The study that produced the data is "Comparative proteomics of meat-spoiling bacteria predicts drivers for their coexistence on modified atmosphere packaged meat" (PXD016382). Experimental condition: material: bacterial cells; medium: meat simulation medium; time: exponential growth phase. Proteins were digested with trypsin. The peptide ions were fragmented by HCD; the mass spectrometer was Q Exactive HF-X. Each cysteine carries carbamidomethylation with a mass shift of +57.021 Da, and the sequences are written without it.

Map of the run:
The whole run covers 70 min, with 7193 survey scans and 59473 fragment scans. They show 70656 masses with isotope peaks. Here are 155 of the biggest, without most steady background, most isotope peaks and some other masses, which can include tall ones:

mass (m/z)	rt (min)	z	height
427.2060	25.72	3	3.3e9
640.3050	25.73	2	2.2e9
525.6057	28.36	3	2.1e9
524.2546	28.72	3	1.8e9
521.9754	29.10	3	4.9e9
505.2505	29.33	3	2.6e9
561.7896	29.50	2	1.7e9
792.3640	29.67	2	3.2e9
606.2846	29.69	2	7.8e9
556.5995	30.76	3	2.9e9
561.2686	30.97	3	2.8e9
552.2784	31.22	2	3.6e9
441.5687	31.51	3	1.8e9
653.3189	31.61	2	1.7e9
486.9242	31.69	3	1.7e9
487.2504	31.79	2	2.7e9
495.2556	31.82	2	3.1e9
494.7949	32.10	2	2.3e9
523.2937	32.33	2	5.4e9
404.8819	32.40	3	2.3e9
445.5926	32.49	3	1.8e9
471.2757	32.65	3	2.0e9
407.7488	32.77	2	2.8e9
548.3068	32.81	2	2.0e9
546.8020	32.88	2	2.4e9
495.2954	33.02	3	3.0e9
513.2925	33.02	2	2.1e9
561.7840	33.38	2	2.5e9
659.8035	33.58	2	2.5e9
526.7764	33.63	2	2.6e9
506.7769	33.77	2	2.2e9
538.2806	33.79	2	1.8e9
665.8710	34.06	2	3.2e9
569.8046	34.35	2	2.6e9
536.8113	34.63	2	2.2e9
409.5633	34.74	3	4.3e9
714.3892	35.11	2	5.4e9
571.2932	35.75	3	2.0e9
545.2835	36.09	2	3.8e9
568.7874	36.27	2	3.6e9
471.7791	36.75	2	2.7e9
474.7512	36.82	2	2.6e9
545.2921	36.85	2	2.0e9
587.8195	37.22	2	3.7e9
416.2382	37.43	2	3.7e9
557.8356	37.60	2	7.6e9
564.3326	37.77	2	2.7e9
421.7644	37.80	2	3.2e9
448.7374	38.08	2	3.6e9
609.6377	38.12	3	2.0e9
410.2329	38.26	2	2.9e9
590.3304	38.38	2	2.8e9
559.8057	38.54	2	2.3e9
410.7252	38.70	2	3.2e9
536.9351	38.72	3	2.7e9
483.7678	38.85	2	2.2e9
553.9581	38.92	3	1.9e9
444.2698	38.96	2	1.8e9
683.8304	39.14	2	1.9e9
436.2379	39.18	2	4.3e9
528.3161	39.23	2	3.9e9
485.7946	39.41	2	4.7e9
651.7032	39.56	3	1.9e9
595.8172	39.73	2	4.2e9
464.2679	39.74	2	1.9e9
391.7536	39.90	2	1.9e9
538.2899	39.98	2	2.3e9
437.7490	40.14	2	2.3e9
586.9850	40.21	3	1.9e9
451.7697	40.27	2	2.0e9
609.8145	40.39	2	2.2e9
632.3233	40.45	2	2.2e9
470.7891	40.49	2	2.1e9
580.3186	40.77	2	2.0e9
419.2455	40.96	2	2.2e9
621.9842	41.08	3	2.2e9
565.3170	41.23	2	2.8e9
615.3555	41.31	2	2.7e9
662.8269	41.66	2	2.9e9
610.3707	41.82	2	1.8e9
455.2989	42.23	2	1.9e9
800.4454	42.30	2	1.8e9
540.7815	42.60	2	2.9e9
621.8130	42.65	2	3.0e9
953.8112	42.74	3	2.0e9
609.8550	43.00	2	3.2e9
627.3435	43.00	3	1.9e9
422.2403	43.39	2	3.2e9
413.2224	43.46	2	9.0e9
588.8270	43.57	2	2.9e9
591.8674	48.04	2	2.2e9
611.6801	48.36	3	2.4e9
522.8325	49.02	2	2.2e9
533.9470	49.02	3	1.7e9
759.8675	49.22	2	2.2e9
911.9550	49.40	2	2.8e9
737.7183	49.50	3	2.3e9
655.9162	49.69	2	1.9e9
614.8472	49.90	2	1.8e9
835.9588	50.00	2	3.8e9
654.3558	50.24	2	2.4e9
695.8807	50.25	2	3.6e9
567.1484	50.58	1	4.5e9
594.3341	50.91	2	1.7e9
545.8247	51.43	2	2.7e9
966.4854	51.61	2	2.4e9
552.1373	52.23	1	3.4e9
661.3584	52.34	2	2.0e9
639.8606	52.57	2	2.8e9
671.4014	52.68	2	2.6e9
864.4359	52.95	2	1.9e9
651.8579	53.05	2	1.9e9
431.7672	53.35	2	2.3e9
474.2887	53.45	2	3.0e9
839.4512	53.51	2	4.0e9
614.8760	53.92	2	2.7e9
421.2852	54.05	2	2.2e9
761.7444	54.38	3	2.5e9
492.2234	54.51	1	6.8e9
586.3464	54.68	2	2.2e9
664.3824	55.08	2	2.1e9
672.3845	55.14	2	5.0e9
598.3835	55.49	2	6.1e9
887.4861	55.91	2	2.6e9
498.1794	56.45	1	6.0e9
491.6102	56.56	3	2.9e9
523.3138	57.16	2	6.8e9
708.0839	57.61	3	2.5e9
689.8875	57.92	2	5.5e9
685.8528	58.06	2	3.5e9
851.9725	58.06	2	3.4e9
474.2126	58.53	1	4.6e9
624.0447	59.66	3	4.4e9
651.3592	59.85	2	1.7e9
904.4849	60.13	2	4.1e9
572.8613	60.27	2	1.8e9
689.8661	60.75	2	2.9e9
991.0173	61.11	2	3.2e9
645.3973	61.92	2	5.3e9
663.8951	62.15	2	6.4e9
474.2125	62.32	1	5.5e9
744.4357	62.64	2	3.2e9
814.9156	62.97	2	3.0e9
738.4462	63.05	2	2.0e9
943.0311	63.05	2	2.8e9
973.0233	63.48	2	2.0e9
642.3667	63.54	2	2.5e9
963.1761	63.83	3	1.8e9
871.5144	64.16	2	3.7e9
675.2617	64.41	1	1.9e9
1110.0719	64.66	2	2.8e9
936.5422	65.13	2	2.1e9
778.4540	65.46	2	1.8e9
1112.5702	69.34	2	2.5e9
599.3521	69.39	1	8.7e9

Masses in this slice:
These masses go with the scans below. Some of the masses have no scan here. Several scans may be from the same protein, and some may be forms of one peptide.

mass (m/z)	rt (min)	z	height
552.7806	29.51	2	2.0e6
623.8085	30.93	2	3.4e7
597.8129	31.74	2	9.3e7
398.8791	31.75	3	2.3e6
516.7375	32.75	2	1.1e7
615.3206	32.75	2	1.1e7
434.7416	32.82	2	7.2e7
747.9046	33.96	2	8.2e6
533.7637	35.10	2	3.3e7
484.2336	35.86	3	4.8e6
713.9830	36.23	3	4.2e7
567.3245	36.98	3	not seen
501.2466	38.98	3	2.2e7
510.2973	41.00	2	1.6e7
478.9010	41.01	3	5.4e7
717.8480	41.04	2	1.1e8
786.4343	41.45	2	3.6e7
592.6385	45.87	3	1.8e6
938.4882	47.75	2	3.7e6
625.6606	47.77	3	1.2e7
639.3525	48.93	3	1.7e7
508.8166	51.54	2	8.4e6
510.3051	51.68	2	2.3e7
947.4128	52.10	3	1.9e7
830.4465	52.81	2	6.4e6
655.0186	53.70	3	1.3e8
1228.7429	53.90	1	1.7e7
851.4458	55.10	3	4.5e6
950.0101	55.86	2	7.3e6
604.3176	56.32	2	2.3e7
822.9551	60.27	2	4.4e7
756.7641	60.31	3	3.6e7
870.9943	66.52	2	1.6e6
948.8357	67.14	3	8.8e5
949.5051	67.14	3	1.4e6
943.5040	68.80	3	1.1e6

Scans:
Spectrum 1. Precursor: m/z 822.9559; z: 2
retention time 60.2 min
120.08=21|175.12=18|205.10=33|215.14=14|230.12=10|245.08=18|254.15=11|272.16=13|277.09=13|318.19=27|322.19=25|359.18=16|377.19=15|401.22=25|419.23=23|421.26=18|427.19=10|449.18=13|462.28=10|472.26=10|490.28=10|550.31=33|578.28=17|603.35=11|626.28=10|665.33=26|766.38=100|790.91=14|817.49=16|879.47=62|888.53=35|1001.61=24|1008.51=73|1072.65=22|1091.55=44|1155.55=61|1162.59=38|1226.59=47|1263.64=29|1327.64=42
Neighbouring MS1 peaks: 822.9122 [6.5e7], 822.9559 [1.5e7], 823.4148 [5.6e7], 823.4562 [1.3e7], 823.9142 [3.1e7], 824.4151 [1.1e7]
Fragment annotation:
603.35	y5
817.49	y7
888.53	y8
1001.61	y9
1072.65	y10
245.08	b2
427.19	b4-H2O
626.28	b6-H2O
Peptide call: EDVTQAIATLTQLNK [0.90]
Source protein: Uncharacterized protein (CKN69_01465, A0A2R7ZYL4)
Probable co-eluting peptide: FGITAM[Oxidation]EITDEVFR (2+), giving y1 175.12, b2 205.10, b3 318.19, y2 322.19, b4 419.23, y3 421.26, y4 550.31, y5 665.33, y6 766.38, y7 879.47, y8 1008.51, y9 1155.55, y10 1226.59, y11 1327.64

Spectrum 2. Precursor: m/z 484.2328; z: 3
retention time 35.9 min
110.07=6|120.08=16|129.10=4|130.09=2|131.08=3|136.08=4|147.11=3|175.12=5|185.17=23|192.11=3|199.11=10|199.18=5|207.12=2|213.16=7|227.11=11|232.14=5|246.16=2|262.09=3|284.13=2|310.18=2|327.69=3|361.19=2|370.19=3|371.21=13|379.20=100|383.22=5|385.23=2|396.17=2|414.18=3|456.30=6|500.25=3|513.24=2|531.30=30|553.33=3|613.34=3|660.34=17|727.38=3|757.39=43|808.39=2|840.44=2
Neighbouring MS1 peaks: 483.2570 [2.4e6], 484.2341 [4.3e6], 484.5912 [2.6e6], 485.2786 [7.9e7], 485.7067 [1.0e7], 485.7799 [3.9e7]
Fragment annotation:
147.11	y1
385.23	y3
500.25	y4
613.34	y5
727.38	y6
262.09	b2
129.10	y1-H2O
130.09	y1-NH3
110.07	immonium H
120.08	immonium F
Peptide call: M[Oxidation]NVESFNLDHTK [0.90]
Source protein: S-ribosylhomocysteine lyase (luxS, A0A4R9CN11)

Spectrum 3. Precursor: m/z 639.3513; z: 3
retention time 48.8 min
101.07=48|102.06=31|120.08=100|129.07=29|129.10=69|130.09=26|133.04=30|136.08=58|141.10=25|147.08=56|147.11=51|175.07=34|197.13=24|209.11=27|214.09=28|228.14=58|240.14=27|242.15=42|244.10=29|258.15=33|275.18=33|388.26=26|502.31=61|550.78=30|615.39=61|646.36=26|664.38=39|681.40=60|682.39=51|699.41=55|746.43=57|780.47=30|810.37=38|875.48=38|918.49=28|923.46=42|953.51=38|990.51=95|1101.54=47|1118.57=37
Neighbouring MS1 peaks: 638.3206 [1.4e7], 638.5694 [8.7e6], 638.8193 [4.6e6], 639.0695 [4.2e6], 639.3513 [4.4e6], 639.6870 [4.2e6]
Fragment annotation:
147.11	y1
275.18	y2
388.26	y3
502.31	y4
615.39	y5
746.43	y6
875.48	y7
990.51	y8
1118.57	y9
699.41	b6
129.10	y1-H2O
130.09	y1-NH3
258.15	y2-NH3
1101.54	y9-NH3
550.78	y9-H2O 2+
240.14	b2-NH3
120.08	b2-H2O 2+
681.40	b6-H2O
682.39	b6-NH3
780.47	b7-H2O
101.07	a1
228.14	int. VQ
242.15	int. IQ
244.10	int. QD
102.06	immonium E
Peptide call: QKELTVVQDEMLNIQK [0.99]
Source protein: Uncharacterized protein (CKN69_01465, A0A2R7ZYL4)

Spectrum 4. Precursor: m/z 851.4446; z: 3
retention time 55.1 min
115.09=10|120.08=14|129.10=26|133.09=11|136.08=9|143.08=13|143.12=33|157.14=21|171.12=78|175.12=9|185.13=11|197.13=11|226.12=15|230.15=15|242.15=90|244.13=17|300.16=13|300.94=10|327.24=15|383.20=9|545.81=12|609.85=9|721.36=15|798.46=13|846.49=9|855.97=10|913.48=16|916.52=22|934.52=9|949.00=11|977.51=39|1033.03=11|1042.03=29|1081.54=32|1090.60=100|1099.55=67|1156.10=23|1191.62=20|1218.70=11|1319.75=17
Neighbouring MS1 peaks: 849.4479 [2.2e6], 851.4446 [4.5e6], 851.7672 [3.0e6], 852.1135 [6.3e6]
Fragment annotation:
175.12	y1
846.49	y8
1090.60	y10
545.81	y10 2+
1218.70	y11
609.85	y11 2+
1319.75	y12
798.46	y14 2+
855.97	y15 2+
913.48	y16 2+
949.00	y17 2+
977.51	y18 2+
1042.03	y19 2+
1099.55	y20 2+
1156.10	y21 2+
1191.62	y22 2+
171.12	b2
242.15	b3
1033.03	y19-H2O 2+
143.12	a2
115.09	int. AA-CO
143.08	int. AA
157.14	int. AL-CO
185.13	int. AL
230.15	int. TK
300.16	int. ALD
120.08	immonium F
136.08	immonium Y
Peptide call: VAALDEGADDYITKPFGTSELLAR [0.99]
Source protein: DNA-binding response regulator (CKN69_03195, A0A2R7ZQL4)

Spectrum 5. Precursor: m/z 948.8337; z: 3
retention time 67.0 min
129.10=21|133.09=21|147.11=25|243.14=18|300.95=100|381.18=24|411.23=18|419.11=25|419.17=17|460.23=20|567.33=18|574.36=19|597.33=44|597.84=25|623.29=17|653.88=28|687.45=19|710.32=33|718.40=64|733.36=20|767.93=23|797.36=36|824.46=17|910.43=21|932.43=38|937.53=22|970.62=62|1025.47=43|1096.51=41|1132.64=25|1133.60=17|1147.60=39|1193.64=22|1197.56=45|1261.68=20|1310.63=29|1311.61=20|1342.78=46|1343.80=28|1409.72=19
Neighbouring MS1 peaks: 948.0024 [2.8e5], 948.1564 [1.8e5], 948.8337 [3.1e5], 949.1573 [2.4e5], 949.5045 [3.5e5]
Fragment annotation:
147.11	y1
381.18	y3
623.29	y6
710.32	y7
797.36	y8
910.43	y9
1025.47	y10
1096.51	y11
1197.56	y12
1310.63	y13
1409.72	y14
937.53	b9
1193.64	b11
597.33	b11 2+
653.88	b12 2+
718.40	b13 2+
767.93	b14 2+
824.46	b15 2+
129.10	y1-H2O
733.36	y8-CH4SO
243.14	int. LE
Peptide call: INLAHGALFQQLEVLTADLSSGNASM[Oxidation]K [0.99]
Source protein: Uncharacterized protein (CKN69_01465, A0A2R7ZYL4)

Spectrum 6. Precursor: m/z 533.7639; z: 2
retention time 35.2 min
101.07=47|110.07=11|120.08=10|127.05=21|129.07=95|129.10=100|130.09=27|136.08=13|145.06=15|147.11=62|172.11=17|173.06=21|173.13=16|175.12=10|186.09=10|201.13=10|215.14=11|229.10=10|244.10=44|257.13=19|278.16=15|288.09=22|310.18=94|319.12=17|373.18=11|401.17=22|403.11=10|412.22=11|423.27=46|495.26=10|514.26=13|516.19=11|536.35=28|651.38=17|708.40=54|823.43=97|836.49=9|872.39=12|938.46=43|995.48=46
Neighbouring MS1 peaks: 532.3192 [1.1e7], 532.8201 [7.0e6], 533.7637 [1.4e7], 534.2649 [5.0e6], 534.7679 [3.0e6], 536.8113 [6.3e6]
Fragment annotation:
147.11	y1
310.18	y2
423.27	y3
536.35	y4
651.38	y5
708.40	y6
823.43	y7
412.22	y7 2+
938.46	y8
995.48	y9
129.07	b2
244.10	b3
129.10	y1-H2O
130.09	y1-NH3
101.07	a2
145.06	int. GD-CO
173.06	int. GD
288.09	int. GDN[Deamidated]
401.17	int. N[Deamidated]GDI
403.11	int. DN[Deamidated]GD
136.08	immonium Y
Peptide call: AGDN[Deamidated]GDIIYK [0.99]
Source protein: S-ribosylhomocysteine lyase (luxS, A0A4R9CN11)

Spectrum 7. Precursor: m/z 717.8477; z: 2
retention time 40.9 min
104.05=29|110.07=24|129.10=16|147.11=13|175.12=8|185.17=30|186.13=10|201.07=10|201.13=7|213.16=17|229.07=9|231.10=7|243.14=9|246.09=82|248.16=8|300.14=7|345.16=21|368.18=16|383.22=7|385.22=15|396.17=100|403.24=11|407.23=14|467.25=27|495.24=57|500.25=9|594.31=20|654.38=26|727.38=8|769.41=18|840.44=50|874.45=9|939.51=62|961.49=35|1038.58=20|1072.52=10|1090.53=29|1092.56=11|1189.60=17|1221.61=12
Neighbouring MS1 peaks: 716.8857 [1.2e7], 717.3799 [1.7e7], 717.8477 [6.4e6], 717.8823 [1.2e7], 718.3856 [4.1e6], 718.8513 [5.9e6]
Against scan 2, the neutral mass is about 16.00 Da lighter. Shared peaks include scan 2's y1, y3, y4 and y6. Moved by the same mass: scan 2's b2 to 246.09.
Fragment annotation:
147.11	y1
248.16	y2
385.22	y3
500.25	y4
727.38	y6
874.45	y7
961.49	y8
1090.53	y9
1189.60	y10
246.09	b2
345.16	b3
129.10	y1-H2O
1072.52	y9-H2O
229.07	b2-NH3
104.05	immonium M
110.07	immonium H
Peptide call: MNVESFNLDHTK [0.99]
Source protein: S-ribosylhomocysteine lyase (luxS, A0A4R9CN11)

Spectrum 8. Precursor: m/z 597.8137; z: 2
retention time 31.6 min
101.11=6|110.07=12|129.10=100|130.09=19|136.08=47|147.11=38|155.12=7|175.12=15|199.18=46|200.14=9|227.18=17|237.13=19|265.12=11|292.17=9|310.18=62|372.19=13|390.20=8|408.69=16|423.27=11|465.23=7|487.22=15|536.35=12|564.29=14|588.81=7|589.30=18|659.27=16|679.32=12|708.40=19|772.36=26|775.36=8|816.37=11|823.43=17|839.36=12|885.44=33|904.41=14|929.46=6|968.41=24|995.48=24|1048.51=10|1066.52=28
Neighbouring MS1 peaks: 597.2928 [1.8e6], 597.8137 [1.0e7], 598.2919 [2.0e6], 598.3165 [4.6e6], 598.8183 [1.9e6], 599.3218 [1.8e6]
Relative to scan 6, this peptide measures about 128.10 Da heavier. Shared peaks include that scan's y1, y2, y3, y4, y6, y7 and y9. Moved by the same mass: that scan's b3 to 372.19 (b4 here).
Fragment annotation:
147.11	y1
310.18	y2
423.27	y3
536.35	y4
708.40	y6
823.43	y7
995.48	y9
1066.52	y10
200.14	b2
372.19	b4
487.22	b5
659.27	b7
772.36	b8
885.44	b9
1048.51	b10
129.10	y1-H2O
130.09	y1-NH3
292.17	y2-H2O
101.11	a1
588.81	prec-H2O 2+
589.30	prec-NH3 2+
199.18	int. II-CO
227.18	int. II
136.08	immonium Y
Peptide call: KAGDN[Deamidated]GDIIYK [0.99]
Source protein: S-ribosylhomocysteine lyase (luxS, A0A4R9CN11)

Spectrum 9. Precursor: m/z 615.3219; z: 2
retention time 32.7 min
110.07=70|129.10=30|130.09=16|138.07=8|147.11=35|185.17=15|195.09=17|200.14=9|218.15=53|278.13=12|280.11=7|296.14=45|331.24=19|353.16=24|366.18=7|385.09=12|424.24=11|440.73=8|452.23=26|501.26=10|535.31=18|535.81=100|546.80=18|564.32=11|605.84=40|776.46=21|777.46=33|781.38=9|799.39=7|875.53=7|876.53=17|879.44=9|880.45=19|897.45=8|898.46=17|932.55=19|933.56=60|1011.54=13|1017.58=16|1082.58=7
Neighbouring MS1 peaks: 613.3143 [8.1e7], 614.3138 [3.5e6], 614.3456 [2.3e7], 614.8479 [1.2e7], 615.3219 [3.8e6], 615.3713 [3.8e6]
Fragment annotation:
147.11	y1
501.26	y8 2+
366.18	b3
130.09	y1-NH3
1082.58	y9-H2O
110.07	immonium H
Peptide call: EVHLTPNEYK [0.90]
Source protein: DNA-binding response regulator (CKN69_03195, A0A2R7ZQL4)

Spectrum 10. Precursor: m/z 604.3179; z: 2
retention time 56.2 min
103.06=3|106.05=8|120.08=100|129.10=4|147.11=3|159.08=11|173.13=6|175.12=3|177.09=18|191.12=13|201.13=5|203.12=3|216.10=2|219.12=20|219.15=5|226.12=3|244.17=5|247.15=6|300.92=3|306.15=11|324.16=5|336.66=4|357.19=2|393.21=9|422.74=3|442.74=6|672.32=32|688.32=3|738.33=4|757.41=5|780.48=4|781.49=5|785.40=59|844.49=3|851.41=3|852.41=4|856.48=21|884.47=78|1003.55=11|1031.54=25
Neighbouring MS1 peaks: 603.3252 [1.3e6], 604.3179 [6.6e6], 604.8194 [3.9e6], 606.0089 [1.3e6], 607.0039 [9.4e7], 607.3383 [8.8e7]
Fragment annotation:
106.05	y1
177.09	y2
324.16	y3
357.19	b3
672.32	b5
336.66	b5 2+
785.40	b6
393.21	b6 2+
884.47	b7
442.74	b7 2+
1031.54	b8
159.08	y2-H2O
306.15	y3-H2O
757.41	a6
856.48	a7
1003.55	a8
191.12	int. FA-CO
219.12	int. FA
219.15	int. VF-CO
247.15	int. VF
120.08	immonium F
Peptide call: RAEWEIVFAS [0.99]
Source protein: S-ribosylhomocysteine lyase (luxS, A0A4R9CN11)

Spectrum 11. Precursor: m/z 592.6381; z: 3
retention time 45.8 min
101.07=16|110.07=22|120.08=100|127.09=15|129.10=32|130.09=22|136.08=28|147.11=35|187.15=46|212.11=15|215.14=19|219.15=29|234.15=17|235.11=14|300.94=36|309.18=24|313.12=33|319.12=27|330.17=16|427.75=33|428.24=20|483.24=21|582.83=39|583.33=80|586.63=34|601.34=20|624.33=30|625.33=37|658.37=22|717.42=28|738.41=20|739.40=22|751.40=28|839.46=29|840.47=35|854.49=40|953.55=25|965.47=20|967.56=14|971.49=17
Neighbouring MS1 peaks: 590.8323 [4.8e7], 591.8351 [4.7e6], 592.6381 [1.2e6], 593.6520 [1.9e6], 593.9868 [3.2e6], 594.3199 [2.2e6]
Fragment annotation:
147.11	y1
717.42	y7
854.49	y8
427.75	y8 2+
967.56	y9
601.34	y11 2+
658.37	y12 2+
129.10	y1-H2O
130.09	y1-NH3
313.12	b3-NH3
101.07	a1
586.63	prec-H2O 3+
330.17	int. ESI
110.07	immonium H
136.08	immonium Y
Peptide call: QSNMNAYIHESIAGIK [0.90]
Source protein: Multidrug ABC transporter ATP-binding protein (CKN69_04000, A0A5F0N401)

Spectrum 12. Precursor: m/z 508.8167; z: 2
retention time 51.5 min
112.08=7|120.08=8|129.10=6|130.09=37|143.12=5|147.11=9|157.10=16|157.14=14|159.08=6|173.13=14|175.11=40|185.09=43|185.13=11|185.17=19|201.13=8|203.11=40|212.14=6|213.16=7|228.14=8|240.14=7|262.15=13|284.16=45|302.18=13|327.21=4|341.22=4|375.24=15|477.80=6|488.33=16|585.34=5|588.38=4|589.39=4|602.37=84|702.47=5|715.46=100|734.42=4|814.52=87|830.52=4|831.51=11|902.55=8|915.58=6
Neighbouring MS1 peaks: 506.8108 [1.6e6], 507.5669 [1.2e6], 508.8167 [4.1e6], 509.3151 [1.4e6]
Fragment annotation:
262.15	y2
375.24	y3
488.33	y4
602.37	y5
715.46	y6
814.52	y7
915.58	y8
203.11	b2
302.18	b3
585.34	y5-NH3
185.09	b2-H2O
284.16	b3-H2O
175.11	a2
173.13	int. TV-CO
185.17	int. VI-CO
201.13	int. TV
213.16	int. VI
228.14	int. IN
327.21	int. VIN
341.22	int. INL
Peptide call: TTVINLLSR [0.99]
Source protein: Multidrug ABC transporter ATP-binding protein (CKN69_04000, A0A5F0N401)

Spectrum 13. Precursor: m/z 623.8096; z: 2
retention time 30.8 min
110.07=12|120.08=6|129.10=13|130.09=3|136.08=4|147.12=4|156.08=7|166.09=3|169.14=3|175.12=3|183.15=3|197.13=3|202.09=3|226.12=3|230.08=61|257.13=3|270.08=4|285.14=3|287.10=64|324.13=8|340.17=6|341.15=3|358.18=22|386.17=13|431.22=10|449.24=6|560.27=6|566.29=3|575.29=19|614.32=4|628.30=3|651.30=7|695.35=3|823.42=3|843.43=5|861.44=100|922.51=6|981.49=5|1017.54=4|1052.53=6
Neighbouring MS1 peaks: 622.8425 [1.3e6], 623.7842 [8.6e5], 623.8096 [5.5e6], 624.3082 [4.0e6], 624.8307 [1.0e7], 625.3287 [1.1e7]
Fragment annotation:
147.12	y1
449.24	y4
651.30	y6
861.44	y8
431.22	y8 2+
1017.54	y10
230.08	b2
287.10	b3
386.17	b4
129.10	y1-H2O
130.09	y1-NH3
843.43	y8-H2O
270.08	b3-NH3
202.09	a2
358.18	a4
169.14	int. VP-CO
197.13	int. VP
628.30	int. PLSDSQ
Peptide call: NDGVPLSDSQSK [0.99]
Source protein: Bacteriocin immunity protein (CKN69_01045, A0A7Z8G5J1)

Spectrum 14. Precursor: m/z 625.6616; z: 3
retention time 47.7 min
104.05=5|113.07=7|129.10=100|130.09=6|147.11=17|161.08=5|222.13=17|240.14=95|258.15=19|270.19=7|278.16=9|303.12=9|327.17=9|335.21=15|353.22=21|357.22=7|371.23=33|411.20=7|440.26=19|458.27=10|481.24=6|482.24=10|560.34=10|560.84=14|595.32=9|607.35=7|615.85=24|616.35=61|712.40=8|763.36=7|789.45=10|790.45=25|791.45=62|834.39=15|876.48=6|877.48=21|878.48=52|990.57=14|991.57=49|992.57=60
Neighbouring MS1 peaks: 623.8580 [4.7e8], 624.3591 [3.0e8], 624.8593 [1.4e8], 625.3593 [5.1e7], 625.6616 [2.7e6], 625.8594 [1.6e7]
Fragment annotation:
147.11	y1
712.40	y6
335.21	a3
Peptide call: YKADLSQEDITTYLSK [0.60] or anything else [0.40]
Source protein: Uncharacterized protein (CKN69_01465, A0A2R7ZYL4), if the peptide is right

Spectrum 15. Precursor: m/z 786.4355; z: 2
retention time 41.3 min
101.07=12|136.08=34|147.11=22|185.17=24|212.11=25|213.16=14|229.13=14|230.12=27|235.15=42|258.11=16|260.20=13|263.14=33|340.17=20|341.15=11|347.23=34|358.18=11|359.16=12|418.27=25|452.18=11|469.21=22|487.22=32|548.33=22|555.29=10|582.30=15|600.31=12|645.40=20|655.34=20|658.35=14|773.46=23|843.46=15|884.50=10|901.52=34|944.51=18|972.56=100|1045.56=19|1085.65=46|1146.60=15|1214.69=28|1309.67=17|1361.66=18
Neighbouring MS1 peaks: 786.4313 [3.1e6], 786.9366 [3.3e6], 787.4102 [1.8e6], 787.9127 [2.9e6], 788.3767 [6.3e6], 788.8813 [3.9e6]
Fragment annotation:
147.11	y1
260.20	y2
347.23	y3
418.27	y4
645.40	y6
773.46	y7
901.52	y8
972.56	y9
1085.65	y10
1214.69	y11
230.12	b3
358.18	b4
487.22	b5
600.31	b6
884.50	y8-NH3
212.11	b3-H2O
340.17	b4-H2O
341.15	b4-NH3
469.21	b5-H2O
582.30	b6-H2O
101.07	a2
258.11	int. QE
359.16	int. TQE
Peptide call: AGTQEIAQQNLASLK [0.99]
Source protein: Uncharacterized protein (CKN69_01465, A0A2R7ZYL4)

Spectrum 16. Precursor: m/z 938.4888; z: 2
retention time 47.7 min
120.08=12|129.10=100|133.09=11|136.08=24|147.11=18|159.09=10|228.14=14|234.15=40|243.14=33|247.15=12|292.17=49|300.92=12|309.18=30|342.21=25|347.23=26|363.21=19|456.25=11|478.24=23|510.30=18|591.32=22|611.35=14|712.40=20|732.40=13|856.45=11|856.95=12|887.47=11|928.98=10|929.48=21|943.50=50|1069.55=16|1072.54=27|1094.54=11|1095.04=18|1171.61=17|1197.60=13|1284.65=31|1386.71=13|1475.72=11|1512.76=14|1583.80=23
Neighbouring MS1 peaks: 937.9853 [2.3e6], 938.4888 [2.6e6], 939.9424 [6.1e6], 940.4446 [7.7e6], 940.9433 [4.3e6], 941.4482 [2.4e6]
Fragment annotation:
147.11	y1
234.15	y2
347.23	y3
510.30	y4
611.35	y5
712.40	y6
1069.55	y9
1197.60	y10
1284.65	y11
1512.76	y13
1583.80	y14
856.45	y15 2+
292.17	b2
363.21	b3
478.24	b4
591.32	b5
129.10	y1-H2O
928.98	prec-H2O 2+
929.48	prec-NH3 2+
136.08	immonium Y
856.95	y15 2+ isotope
Peptide call: YKADLSQEDITTYLSK at M+1 [0.99]
Source protein: Uncharacterized protein (CKN69_01465, A0A2R7ZYL4)

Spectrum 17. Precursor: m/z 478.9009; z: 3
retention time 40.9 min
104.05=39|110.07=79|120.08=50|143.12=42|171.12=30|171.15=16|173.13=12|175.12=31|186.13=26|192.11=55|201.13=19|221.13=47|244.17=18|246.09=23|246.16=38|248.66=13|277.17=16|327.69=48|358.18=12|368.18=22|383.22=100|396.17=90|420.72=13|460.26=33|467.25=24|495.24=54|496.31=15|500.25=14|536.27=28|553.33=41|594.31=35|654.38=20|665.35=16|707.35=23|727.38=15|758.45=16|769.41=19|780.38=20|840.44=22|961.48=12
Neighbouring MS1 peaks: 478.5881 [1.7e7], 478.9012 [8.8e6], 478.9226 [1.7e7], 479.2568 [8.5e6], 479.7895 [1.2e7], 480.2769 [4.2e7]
The same neutral mass as scan 7, in a different charge state and at about the same time. The peaks in common include that scan's b2, y4, y6 and y8.
Fragment annotation:
500.25	y4
727.38	y6
961.48	y8
246.09	b2
104.05	immonium M
110.07	immonium H
120.08	immonium F
Peptide call: MNVESFNLDHTK [0.90]
Source protein: S-ribosylhomocysteine lyase (luxS, A0A4R9CN11)

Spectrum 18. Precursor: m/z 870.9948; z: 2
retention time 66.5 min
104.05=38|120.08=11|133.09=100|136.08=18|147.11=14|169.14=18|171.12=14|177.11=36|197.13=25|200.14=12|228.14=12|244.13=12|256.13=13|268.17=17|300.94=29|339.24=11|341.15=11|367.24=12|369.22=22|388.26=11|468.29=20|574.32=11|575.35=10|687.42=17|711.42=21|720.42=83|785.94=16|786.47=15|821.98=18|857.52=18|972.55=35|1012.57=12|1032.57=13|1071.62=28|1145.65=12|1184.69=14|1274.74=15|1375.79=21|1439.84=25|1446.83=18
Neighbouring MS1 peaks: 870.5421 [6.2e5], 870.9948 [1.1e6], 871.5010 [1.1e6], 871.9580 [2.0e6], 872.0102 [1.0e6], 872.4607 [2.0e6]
Fragment annotation:
147.11	y1
388.26	y4
574.32	y6
687.42	y7
857.52	y9
972.55	y10
1071.62	y11
1439.84	y15
720.42	y15 2+
785.94	y16 2+
171.12	b2
711.42	y15-H2O 2+
256.13	int. PGT
369.22	int. PGTL
104.05	immonium M
Peptide call: GLMPGTLVDAVIADAAVK [0.99]
Source protein: Alpha-mannosidase (CKN69_04205, A0A7Z8G5S5)
Probable co-eluting peptide: VPVATGSLTELVTVLDK (2+), giving b2 197.13, b4 367.24, b5 468.29, y5 575.35, y12 1274.74, y13 1375.79, y14 1446.83

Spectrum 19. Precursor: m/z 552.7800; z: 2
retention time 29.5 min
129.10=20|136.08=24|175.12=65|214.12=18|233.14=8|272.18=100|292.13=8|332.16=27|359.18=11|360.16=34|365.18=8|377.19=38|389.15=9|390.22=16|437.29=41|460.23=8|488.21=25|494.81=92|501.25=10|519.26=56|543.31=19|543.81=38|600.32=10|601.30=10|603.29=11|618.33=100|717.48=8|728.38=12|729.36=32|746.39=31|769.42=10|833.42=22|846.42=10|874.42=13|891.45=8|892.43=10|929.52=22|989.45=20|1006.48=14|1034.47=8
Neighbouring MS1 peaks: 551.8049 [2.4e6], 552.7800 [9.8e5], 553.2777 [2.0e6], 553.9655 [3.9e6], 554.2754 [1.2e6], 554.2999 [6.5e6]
Fragment annotation: nothing assigned
Peptide call: unknown

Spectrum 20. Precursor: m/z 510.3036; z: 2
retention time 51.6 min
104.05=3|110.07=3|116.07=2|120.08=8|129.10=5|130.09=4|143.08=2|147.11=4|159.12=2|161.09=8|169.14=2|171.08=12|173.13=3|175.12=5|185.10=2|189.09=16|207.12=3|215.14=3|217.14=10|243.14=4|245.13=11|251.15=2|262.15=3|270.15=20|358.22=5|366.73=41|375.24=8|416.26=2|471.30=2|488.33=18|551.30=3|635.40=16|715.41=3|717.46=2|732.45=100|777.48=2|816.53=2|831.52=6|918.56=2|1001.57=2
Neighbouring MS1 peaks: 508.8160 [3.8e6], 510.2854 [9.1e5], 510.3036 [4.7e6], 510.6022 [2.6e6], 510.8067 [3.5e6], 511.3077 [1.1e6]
Fragment annotation:
175.12	y1
262.15	y2
375.24	y3
488.33	y4
635.40	y5
732.45	y6
366.73	y6 2+
831.52	y7
416.26	y7 2+
918.56	y8
189.09	b2
358.22	y6-NH3 2+
171.08	b2-H2O
270.15	b3-H2O
161.09	a2
217.14	int. PF-CO
245.13	int. PF
471.30	int. PFIL
120.08	immonium F
Peptide call: TSVPFILSR [0.99]
Source protein: Bacteriocin immunity protein (CKN69_01045, A0A7Z8G5J1)

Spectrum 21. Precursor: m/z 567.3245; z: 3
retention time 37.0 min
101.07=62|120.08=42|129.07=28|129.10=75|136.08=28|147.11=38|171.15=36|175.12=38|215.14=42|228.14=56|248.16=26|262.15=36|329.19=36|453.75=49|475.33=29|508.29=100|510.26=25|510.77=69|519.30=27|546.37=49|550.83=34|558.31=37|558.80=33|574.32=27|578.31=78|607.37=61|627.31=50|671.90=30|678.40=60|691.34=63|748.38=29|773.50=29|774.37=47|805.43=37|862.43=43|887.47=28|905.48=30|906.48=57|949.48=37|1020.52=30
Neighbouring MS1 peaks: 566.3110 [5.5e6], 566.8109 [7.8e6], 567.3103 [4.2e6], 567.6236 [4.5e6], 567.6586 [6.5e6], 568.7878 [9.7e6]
Compared with scan 15, this peptide measures about 128.10 Da heavier. Shared peaks include scan 15's y1. Shifted by that mass: scan 15's y3 to 475.33 (y4 here), y4 to 546.37 (y5 here), y6 to 773.50 (y7 here).
Fragment annotation:
147.11	y1
475.33	y4
546.37	y5
773.50	y7
550.83	y10 2+
671.90	y12 2+
129.07	b2
129.10	y1-H2O
101.07	a2
Peptide call: AGTQEIAQQNLASLKK [0.99]
Source protein: Uncharacterized protein (CKN69_01465, A0A2R7ZYL4)

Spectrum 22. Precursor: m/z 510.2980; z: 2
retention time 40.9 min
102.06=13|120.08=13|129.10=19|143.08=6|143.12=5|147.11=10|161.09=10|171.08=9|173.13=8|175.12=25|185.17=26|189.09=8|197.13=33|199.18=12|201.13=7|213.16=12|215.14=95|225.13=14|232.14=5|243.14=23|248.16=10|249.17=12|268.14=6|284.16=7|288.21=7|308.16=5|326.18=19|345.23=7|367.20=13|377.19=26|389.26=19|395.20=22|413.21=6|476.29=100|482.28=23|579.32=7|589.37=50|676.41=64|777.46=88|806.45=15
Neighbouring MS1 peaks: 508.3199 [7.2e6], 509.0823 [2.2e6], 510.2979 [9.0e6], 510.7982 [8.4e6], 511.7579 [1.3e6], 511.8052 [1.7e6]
Fragment annotation:
175.12	y1
288.21	y2
389.26	y3
476.29	y4
589.37	y5
676.41	y6
777.46	y7
243.14	b2
225.13	b2-H2O
326.18	b3-H2O
413.21	b4-H2O
102.06	a1
215.14	a2
161.09	int. TS-CO
171.08	int. TS-H2O
173.13	int. SL-CO
189.09	int. TS
201.13	int. SL
Peptide call: ELTSLSTIR [0.99]
Source protein: Bacteriocin immunity protein (CKN69_01045, A0A7Z8G5J1)

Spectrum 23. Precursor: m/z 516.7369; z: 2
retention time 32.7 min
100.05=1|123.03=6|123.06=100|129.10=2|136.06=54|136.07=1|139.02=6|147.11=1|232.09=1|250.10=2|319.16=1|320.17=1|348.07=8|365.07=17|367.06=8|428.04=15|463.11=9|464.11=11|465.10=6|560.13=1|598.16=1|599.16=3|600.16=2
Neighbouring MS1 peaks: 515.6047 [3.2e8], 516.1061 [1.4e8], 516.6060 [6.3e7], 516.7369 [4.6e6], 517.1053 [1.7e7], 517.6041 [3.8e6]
Fragment annotation:
147.11	y1
136.07	immonium Y
Peptide call: ESEETFYK [0.60] or anything else [0.40]
Source protein: Uncharacterized protein (CKN69_01465, A0A2R7ZYL4), if the peptide is right

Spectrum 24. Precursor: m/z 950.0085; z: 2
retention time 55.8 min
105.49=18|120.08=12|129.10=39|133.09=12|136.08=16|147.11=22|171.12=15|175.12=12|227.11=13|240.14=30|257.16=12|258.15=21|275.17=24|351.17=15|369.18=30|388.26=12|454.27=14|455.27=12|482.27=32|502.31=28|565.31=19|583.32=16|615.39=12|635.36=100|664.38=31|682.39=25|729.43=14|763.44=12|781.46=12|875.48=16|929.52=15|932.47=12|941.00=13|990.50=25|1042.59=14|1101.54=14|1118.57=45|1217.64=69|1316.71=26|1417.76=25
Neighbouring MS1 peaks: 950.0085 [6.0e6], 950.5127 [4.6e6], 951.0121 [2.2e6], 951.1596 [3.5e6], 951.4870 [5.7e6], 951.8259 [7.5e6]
Compared with scan 3, this peptide measures about 17.03 Da lighter. Shared peaks include scan 3's y1, y2, y3, y4, y5, y7, y8 and y9. Moved by the same mass: that scan's b6 to 682.39.
Fragment annotation:
147.11	y1
275.17	y2
388.26	y3
502.31	y4
615.39	y5
875.48	y7
990.50	y8
1118.57	y9
1217.64	y10
1316.71	y11
1417.76	y12
240.14	b2
369.18	b3
482.27	b4
583.32	b5
682.39	b6
781.46	b7
129.10	y1-H2O
257.16	y2-H2O
258.15	y2-NH3
1101.54	y9-NH3
351.17	b3-H2O
565.31	b5-H2O
664.38	b6-H2O
763.44	b7-H2O
454.27	a4
Peptide call: [Gln->pyro-Glu]-QKELTVVQDEMLNIQK [0.99]
Source protein: Uncharacterized protein (CKN69_01465, A0A2R7ZYL4)

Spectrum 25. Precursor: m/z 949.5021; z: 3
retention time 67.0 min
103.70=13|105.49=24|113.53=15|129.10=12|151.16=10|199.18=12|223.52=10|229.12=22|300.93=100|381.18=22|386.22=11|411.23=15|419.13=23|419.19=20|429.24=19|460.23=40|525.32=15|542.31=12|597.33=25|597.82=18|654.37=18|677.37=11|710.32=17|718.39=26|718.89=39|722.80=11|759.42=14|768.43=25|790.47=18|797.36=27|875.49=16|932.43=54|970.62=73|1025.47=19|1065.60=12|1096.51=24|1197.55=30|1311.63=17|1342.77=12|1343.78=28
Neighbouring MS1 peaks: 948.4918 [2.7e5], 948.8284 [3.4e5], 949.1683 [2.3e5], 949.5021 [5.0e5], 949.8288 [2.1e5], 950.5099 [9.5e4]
Fragment annotation:
381.18	y3
710.32	y7
797.36	y8
1025.47	y10
1096.51	y11
1197.55	y12
677.37	b7
790.47	b8
1065.60	b10
597.82	b11 2+
654.37	b12 2+
718.89	b13 2+
768.43	b14 2+
875.49	b16 2+
129.10	y1-H2O
759.42	b14-H2O 2+
Peptide call: INLAHGALFQQ[Deamidated]LEVLTADLSSGNASM[Oxidation]K at M+1 [0.70] or INLAHGALFQQLEVLTADLSSGNASM[Oxidation]K at M+2 [0.10] or anything else [0.20]
Source protein: Uncharacterized protein (CKN69_01465, A0A2R7ZYL4)

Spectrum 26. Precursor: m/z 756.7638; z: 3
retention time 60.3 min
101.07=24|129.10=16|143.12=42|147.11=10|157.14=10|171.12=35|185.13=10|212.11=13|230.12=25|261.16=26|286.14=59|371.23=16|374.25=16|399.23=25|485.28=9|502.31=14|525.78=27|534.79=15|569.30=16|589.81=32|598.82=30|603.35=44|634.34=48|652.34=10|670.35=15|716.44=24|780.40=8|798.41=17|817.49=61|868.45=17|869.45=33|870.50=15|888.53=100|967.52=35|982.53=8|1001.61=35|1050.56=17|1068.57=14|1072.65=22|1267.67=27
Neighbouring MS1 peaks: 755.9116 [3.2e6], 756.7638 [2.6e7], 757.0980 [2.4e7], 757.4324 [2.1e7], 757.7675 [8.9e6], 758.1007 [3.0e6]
Relative to scan 1, the neutral mass is about 623.37 Da heavier. Shared peaks include scan 1's y5, y7, y8, y9 and y10. Moved by the same mass: that scan's b2 to 868.45 (b8 here).
Fragment annotation:
147.11	y1
261.16	y2
374.25	y3
502.31	y4
603.35	y5
716.44	y6
817.49	y7
888.53	y8
1001.61	y9
1072.65	y10
171.12	b2
286.14	b3
399.23	b4
868.45	b8
967.52	b9
1068.57	b10
534.79	b10 2+
598.82	b11 2+
1267.67	b12
634.34	b12 2+
129.10	y1-H2O
485.28	y4-NH3
1050.56	b10-H2O
525.78	b10-H2O 2+
589.81	b11-H2O 2+
143.12	a2
371.23	a4
157.14	int. AI-CO
185.13	int. AI
212.11	int. TQ-H2O
230.12	int. TQ
569.30	int. PKEDV
670.35	int. PKEDVT
101.07	immonium Q
Peptide call: AVDLPKEDVTQAIATLTQLNK [0.99]
Source protein: Uncharacterized protein (CKN69_01465, A0A2R7ZYL4)

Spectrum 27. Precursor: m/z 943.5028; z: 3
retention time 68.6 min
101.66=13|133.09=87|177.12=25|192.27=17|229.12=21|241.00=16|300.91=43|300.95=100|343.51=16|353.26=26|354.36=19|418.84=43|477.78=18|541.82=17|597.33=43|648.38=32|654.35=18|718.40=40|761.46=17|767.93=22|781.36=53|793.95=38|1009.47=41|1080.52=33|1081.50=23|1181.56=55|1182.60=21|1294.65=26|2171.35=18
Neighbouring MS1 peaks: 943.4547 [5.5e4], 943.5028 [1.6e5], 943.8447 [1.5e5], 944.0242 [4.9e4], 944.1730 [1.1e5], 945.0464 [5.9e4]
Relative to scan 5, this peptide measures about 15.99 Da lighter. Shared peaks include scan 5's b11 2+, b13 2+ and b14 2+. Shifted by that mass: scan 5's y8 to 781.36, y10 to 1009.47, y11 to 1080.52, y12 to 1181.56, y13 to 1294.65.
Fragment annotation:
781.36	y8
1009.47	y10
1080.52	y11
1181.56	y12
1294.65	y13
597.33	b11 2+
718.40	b13 2+
767.93	b14 2+
Peptide call: INLAHGALFQQLEVLTADLSSGNASMK [0.90]
Source protein: Uncharacterized protein (CKN69_01465, A0A2R7ZYL4)

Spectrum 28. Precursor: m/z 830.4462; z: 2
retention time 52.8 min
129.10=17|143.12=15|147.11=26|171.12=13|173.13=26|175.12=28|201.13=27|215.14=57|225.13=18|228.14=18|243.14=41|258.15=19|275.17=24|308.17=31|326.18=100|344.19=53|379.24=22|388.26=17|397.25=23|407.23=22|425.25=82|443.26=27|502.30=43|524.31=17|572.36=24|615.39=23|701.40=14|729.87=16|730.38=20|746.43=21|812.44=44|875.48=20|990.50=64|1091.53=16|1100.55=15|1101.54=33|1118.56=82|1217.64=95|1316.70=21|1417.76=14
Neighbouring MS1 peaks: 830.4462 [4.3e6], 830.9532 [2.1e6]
Against scan 3, the neutral mass is about 256.15 Da lighter. Recurring here: that scan's y2, y3, y4, y5, y6, y7, y8 and y9. Shifted by that mass: scan 3's b6 to 443.26 (b4 here).
Fragment annotation:
147.11	y1
275.17	y2
388.26	y3
502.30	y4
615.39	y5
746.43	y6
875.48	y7
990.50	y8
1118.56	y9
1217.64	y10
1316.70	y11
1417.76	y12
243.14	b2
344.19	b3
443.26	b4
129.10	y1-H2O
258.15	y2-NH3
1100.55	y9-H2O
1101.54	y9-NH3
225.13	b2-H2O
326.18	b3-H2O
425.25	b4-H2O
524.31	b5-H2O
215.14	a2
173.13	int. TV-CO
201.13	int. TV
228.14	int. VQ
Peptide call: ELTVVQDEMLNIQK [0.99]
Source protein: Uncharacterized protein (CKN69_01465, A0A2R7ZYL4)

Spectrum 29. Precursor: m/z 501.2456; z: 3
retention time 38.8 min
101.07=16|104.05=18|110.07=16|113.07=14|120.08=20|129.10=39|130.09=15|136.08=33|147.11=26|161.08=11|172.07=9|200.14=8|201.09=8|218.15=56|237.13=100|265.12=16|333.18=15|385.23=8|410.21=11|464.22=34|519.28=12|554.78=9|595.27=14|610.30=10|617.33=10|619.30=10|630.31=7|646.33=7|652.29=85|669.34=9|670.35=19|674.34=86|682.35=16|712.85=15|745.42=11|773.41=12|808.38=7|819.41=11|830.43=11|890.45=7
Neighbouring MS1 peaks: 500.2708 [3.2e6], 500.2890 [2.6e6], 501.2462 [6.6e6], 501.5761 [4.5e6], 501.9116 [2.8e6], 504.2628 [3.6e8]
Fragment annotation:
147.11	y1
218.15	y2
682.35	y6
819.41	y7
410.21	y7 2+
890.45	y8
554.78	y10 2+
619.30	y11 2+
265.12	b2
129.10	y1-H2O
130.09	y1-NH3
200.14	y2-H2O
610.30	y11-H2O 2+
237.13	a2
201.09	int. EA
110.07	immonium H
120.08	immonium F
136.08	immonium Y
Peptide call: TYEAFAHYATEAK [0.99]
Source protein: Uncharacterized protein (CKN69_01465, A0A2R7ZYL4)

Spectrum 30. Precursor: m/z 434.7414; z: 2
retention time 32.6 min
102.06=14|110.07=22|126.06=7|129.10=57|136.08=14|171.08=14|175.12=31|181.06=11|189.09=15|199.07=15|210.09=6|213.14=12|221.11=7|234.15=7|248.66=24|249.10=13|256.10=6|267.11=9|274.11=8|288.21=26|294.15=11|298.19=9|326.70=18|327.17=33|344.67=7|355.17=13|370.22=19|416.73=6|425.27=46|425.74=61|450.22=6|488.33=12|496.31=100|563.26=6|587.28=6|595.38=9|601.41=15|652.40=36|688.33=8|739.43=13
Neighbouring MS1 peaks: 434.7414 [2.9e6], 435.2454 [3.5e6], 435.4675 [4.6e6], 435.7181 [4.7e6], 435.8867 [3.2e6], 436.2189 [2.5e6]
Fragment annotation:
175.12	y1
288.21	y2
488.33	y4
739.43	y6
370.22	y6 2+
267.11	b2
249.10	b2-H2O
563.26	b5-H2O
102.06	a1
425.74	prec-H2O 2+
110.07	immonium H
Peptide call: EHNISIR [0.95]
Source protein: Mu transposase C-terminal domain-containing protein (RAK27_18500, A0AAW9K4D1)

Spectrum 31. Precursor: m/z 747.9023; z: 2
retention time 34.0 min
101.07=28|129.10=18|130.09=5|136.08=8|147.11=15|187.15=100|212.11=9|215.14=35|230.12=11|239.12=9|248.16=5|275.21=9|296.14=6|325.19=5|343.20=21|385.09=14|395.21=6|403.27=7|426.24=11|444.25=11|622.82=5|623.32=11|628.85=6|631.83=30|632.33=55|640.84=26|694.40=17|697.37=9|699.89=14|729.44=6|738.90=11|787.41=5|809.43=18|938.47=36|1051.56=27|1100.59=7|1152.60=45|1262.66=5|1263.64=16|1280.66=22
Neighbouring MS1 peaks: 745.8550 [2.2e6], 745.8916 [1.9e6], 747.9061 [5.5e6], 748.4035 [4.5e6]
Fragment annotation:
147.11	y1
275.21	y2
403.27	y3
694.40	y5
809.43	y6
938.47	y7
1051.56	y8
1152.60	y9
1280.66	y10
640.84	y10 2+
697.37	y11 2+
215.14	b2
343.20	b3
444.25	b4
129.10	y1-H2O
130.09	y1-NH3
1262.66	y10-H2O
1263.64	y10-NH3
631.83	y10-H2O 2+
632.33	y10-NH3 2+
325.19	b3-H2O
426.24	b4-H2O
187.15	a2
738.90	prec-H2O 2+
212.11	int. QT-H2O
230.12	int. QT
101.07	immonium Q
136.08	immonium Y
Peptide call: TIQTLEDYQQKK [0.99]
Source protein: Uncharacterized protein (CKN69_01465, A0A2R7ZYL4)

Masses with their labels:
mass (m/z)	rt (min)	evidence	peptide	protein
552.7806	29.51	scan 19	unknown	-
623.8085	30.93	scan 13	NDGVPLSDSQSK	Bacteriocin immunity protein (A0A7Z8G5J1)
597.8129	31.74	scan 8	KAGDN[Deamidated]GDIIYK	luxS
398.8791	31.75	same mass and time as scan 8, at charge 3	KAGDN[Deamidated]GDIIYK	luxS
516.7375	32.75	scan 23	ESEETFYK (uncertain)	Uncharacterized protein (A0A2R7ZYL4), if the peptide is right
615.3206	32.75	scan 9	EVHLTPNEYK	DNA-binding response regulator (A0A2R7ZQL4)
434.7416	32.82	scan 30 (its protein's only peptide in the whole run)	EHNISIR	Mu transposase C-terminal domain-containing protein (A0AAW9K4D1) (rests on one peptide)
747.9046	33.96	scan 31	TIQTLEDYQQKK	Uncharacterized protein (A0A2R7ZYL4)
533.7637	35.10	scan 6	AGDN[Deamidated]GDIIYK	luxS
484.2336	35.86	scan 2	M[Oxidation]NVESFNLDHTK	luxS
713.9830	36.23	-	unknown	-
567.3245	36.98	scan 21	AGTQEIAQQNLASLKK	Uncharacterized protein (A0A2R7ZYL4)
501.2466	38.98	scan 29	TYEAFAHYATEAK	Uncharacterized protein (A0A2R7ZYL4)
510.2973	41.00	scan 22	ELTSLSTIR	Bacteriocin immunity protein (A0A7Z8G5J1)
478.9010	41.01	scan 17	MNVESFNLDHTK	luxS
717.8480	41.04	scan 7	MNVESFNLDHTK	luxS
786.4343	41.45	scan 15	AGTQEIAQQNLASLK	Uncharacterized protein (A0A2R7ZYL4)
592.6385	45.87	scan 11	QSNMNAYIHESIAGIK	Multidrug ABC transporter ATP-binding protein (A0A5F0N401)
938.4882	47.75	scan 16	YKADLSQEDITTYLSK at M+1	Uncharacterized protein (A0A2R7ZYL4)
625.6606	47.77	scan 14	YKADLSQEDITTYLSK (uncertain)	Uncharacterized protein (A0A2R7ZYL4), if the peptide is right
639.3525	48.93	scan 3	QKELTVVQDEMLNIQK	Uncharacterized protein (A0A2R7ZYL4)
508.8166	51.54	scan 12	TTVINLLSR	Multidrug ABC transporter ATP-binding protein (A0A5F0N401)
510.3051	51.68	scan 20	TSVPFILSR	Bacteriocin immunity protein (A0A7Z8G5J1)
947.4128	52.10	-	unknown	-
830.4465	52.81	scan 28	ELTVVQDEMLNIQK	Uncharacterized protein (A0A2R7ZYL4)
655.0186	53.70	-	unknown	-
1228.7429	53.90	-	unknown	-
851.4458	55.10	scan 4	VAALDEGADDYITKPFGTSELLAR	DNA-binding response regulator (A0A2R7ZQL4)
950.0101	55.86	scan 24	[Gln->pyro-Glu]-QKELTVVQDEMLNIQK	Uncharacterized protein (A0A2R7ZYL4)
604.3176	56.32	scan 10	RAEWEIVFAS	luxS
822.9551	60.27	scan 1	EDVTQAIATLTQLNK	Uncharacterized protein (A0A2R7ZYL4)
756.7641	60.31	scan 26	AVDLPKEDVTQAIATLTQLNK	Uncharacterized protein (A0A2R7ZYL4)
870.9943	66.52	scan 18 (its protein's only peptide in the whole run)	GLMPGTLVDAVIADAAVK	Alpha-mannosidase (A0A7Z8G5S5) (rests on one peptide)
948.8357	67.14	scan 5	INLAHGALFQQLEVLTADLSSGNASM[Oxidation]K	Uncharacterized protein (A0A2R7ZYL4)
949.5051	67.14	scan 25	INLAHGALFQQ[Deamidated]LEVLTADLSSGNASM[Oxidation]K at M+1 (uncertain)	Uncharacterized protein (A0A2R7ZYL4)
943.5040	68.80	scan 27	INLAHGALFQQLEVLTADLSSGNASMK	Uncharacterized protein (A0A2R7ZYL4)

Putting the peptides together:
- Scans 1, 3, 5, 15, 16, 21, 24, 25, 26, 27, 28, 29 and 31: 10 peptides of Uncharacterized protein (CKN69_01465, A0A2R7ZYL4). These scans cover residues 28-43, 90-151 and 161-203 of its 210 residues. Scans 14 and 23 may belong here too.
- Scans 2, 6, 7, 8, 10 and 17: 4 peptides of S-ribosylhomocysteine lyase (luxS, A0A4R9CN11). These scans cover residues 4-15, 27-37 and 145-154 of its 154 residues.
- Scans 4 and 9: 2 peptides of DNA-binding response regulator (CKN69_03195, A0A2R7ZQL4). These scans cover residues 90-113 and 151-160 of its 228 residues.
- Scans 11 and 12: 2 peptides of Multidrug ABC transporter ATP-binding protein (CKN69_04000, A0A5F0N401). These scans cover residues 208-223 and 391-399 of its 593 residues.
- Scans 13, 20 and 22: 3 peptides of Bacteriocin immunity protein (CKN69_01045, A0A7Z8G5J1). These scans cover residues 53-61, 72-83 and 87-95 of its 98 residues.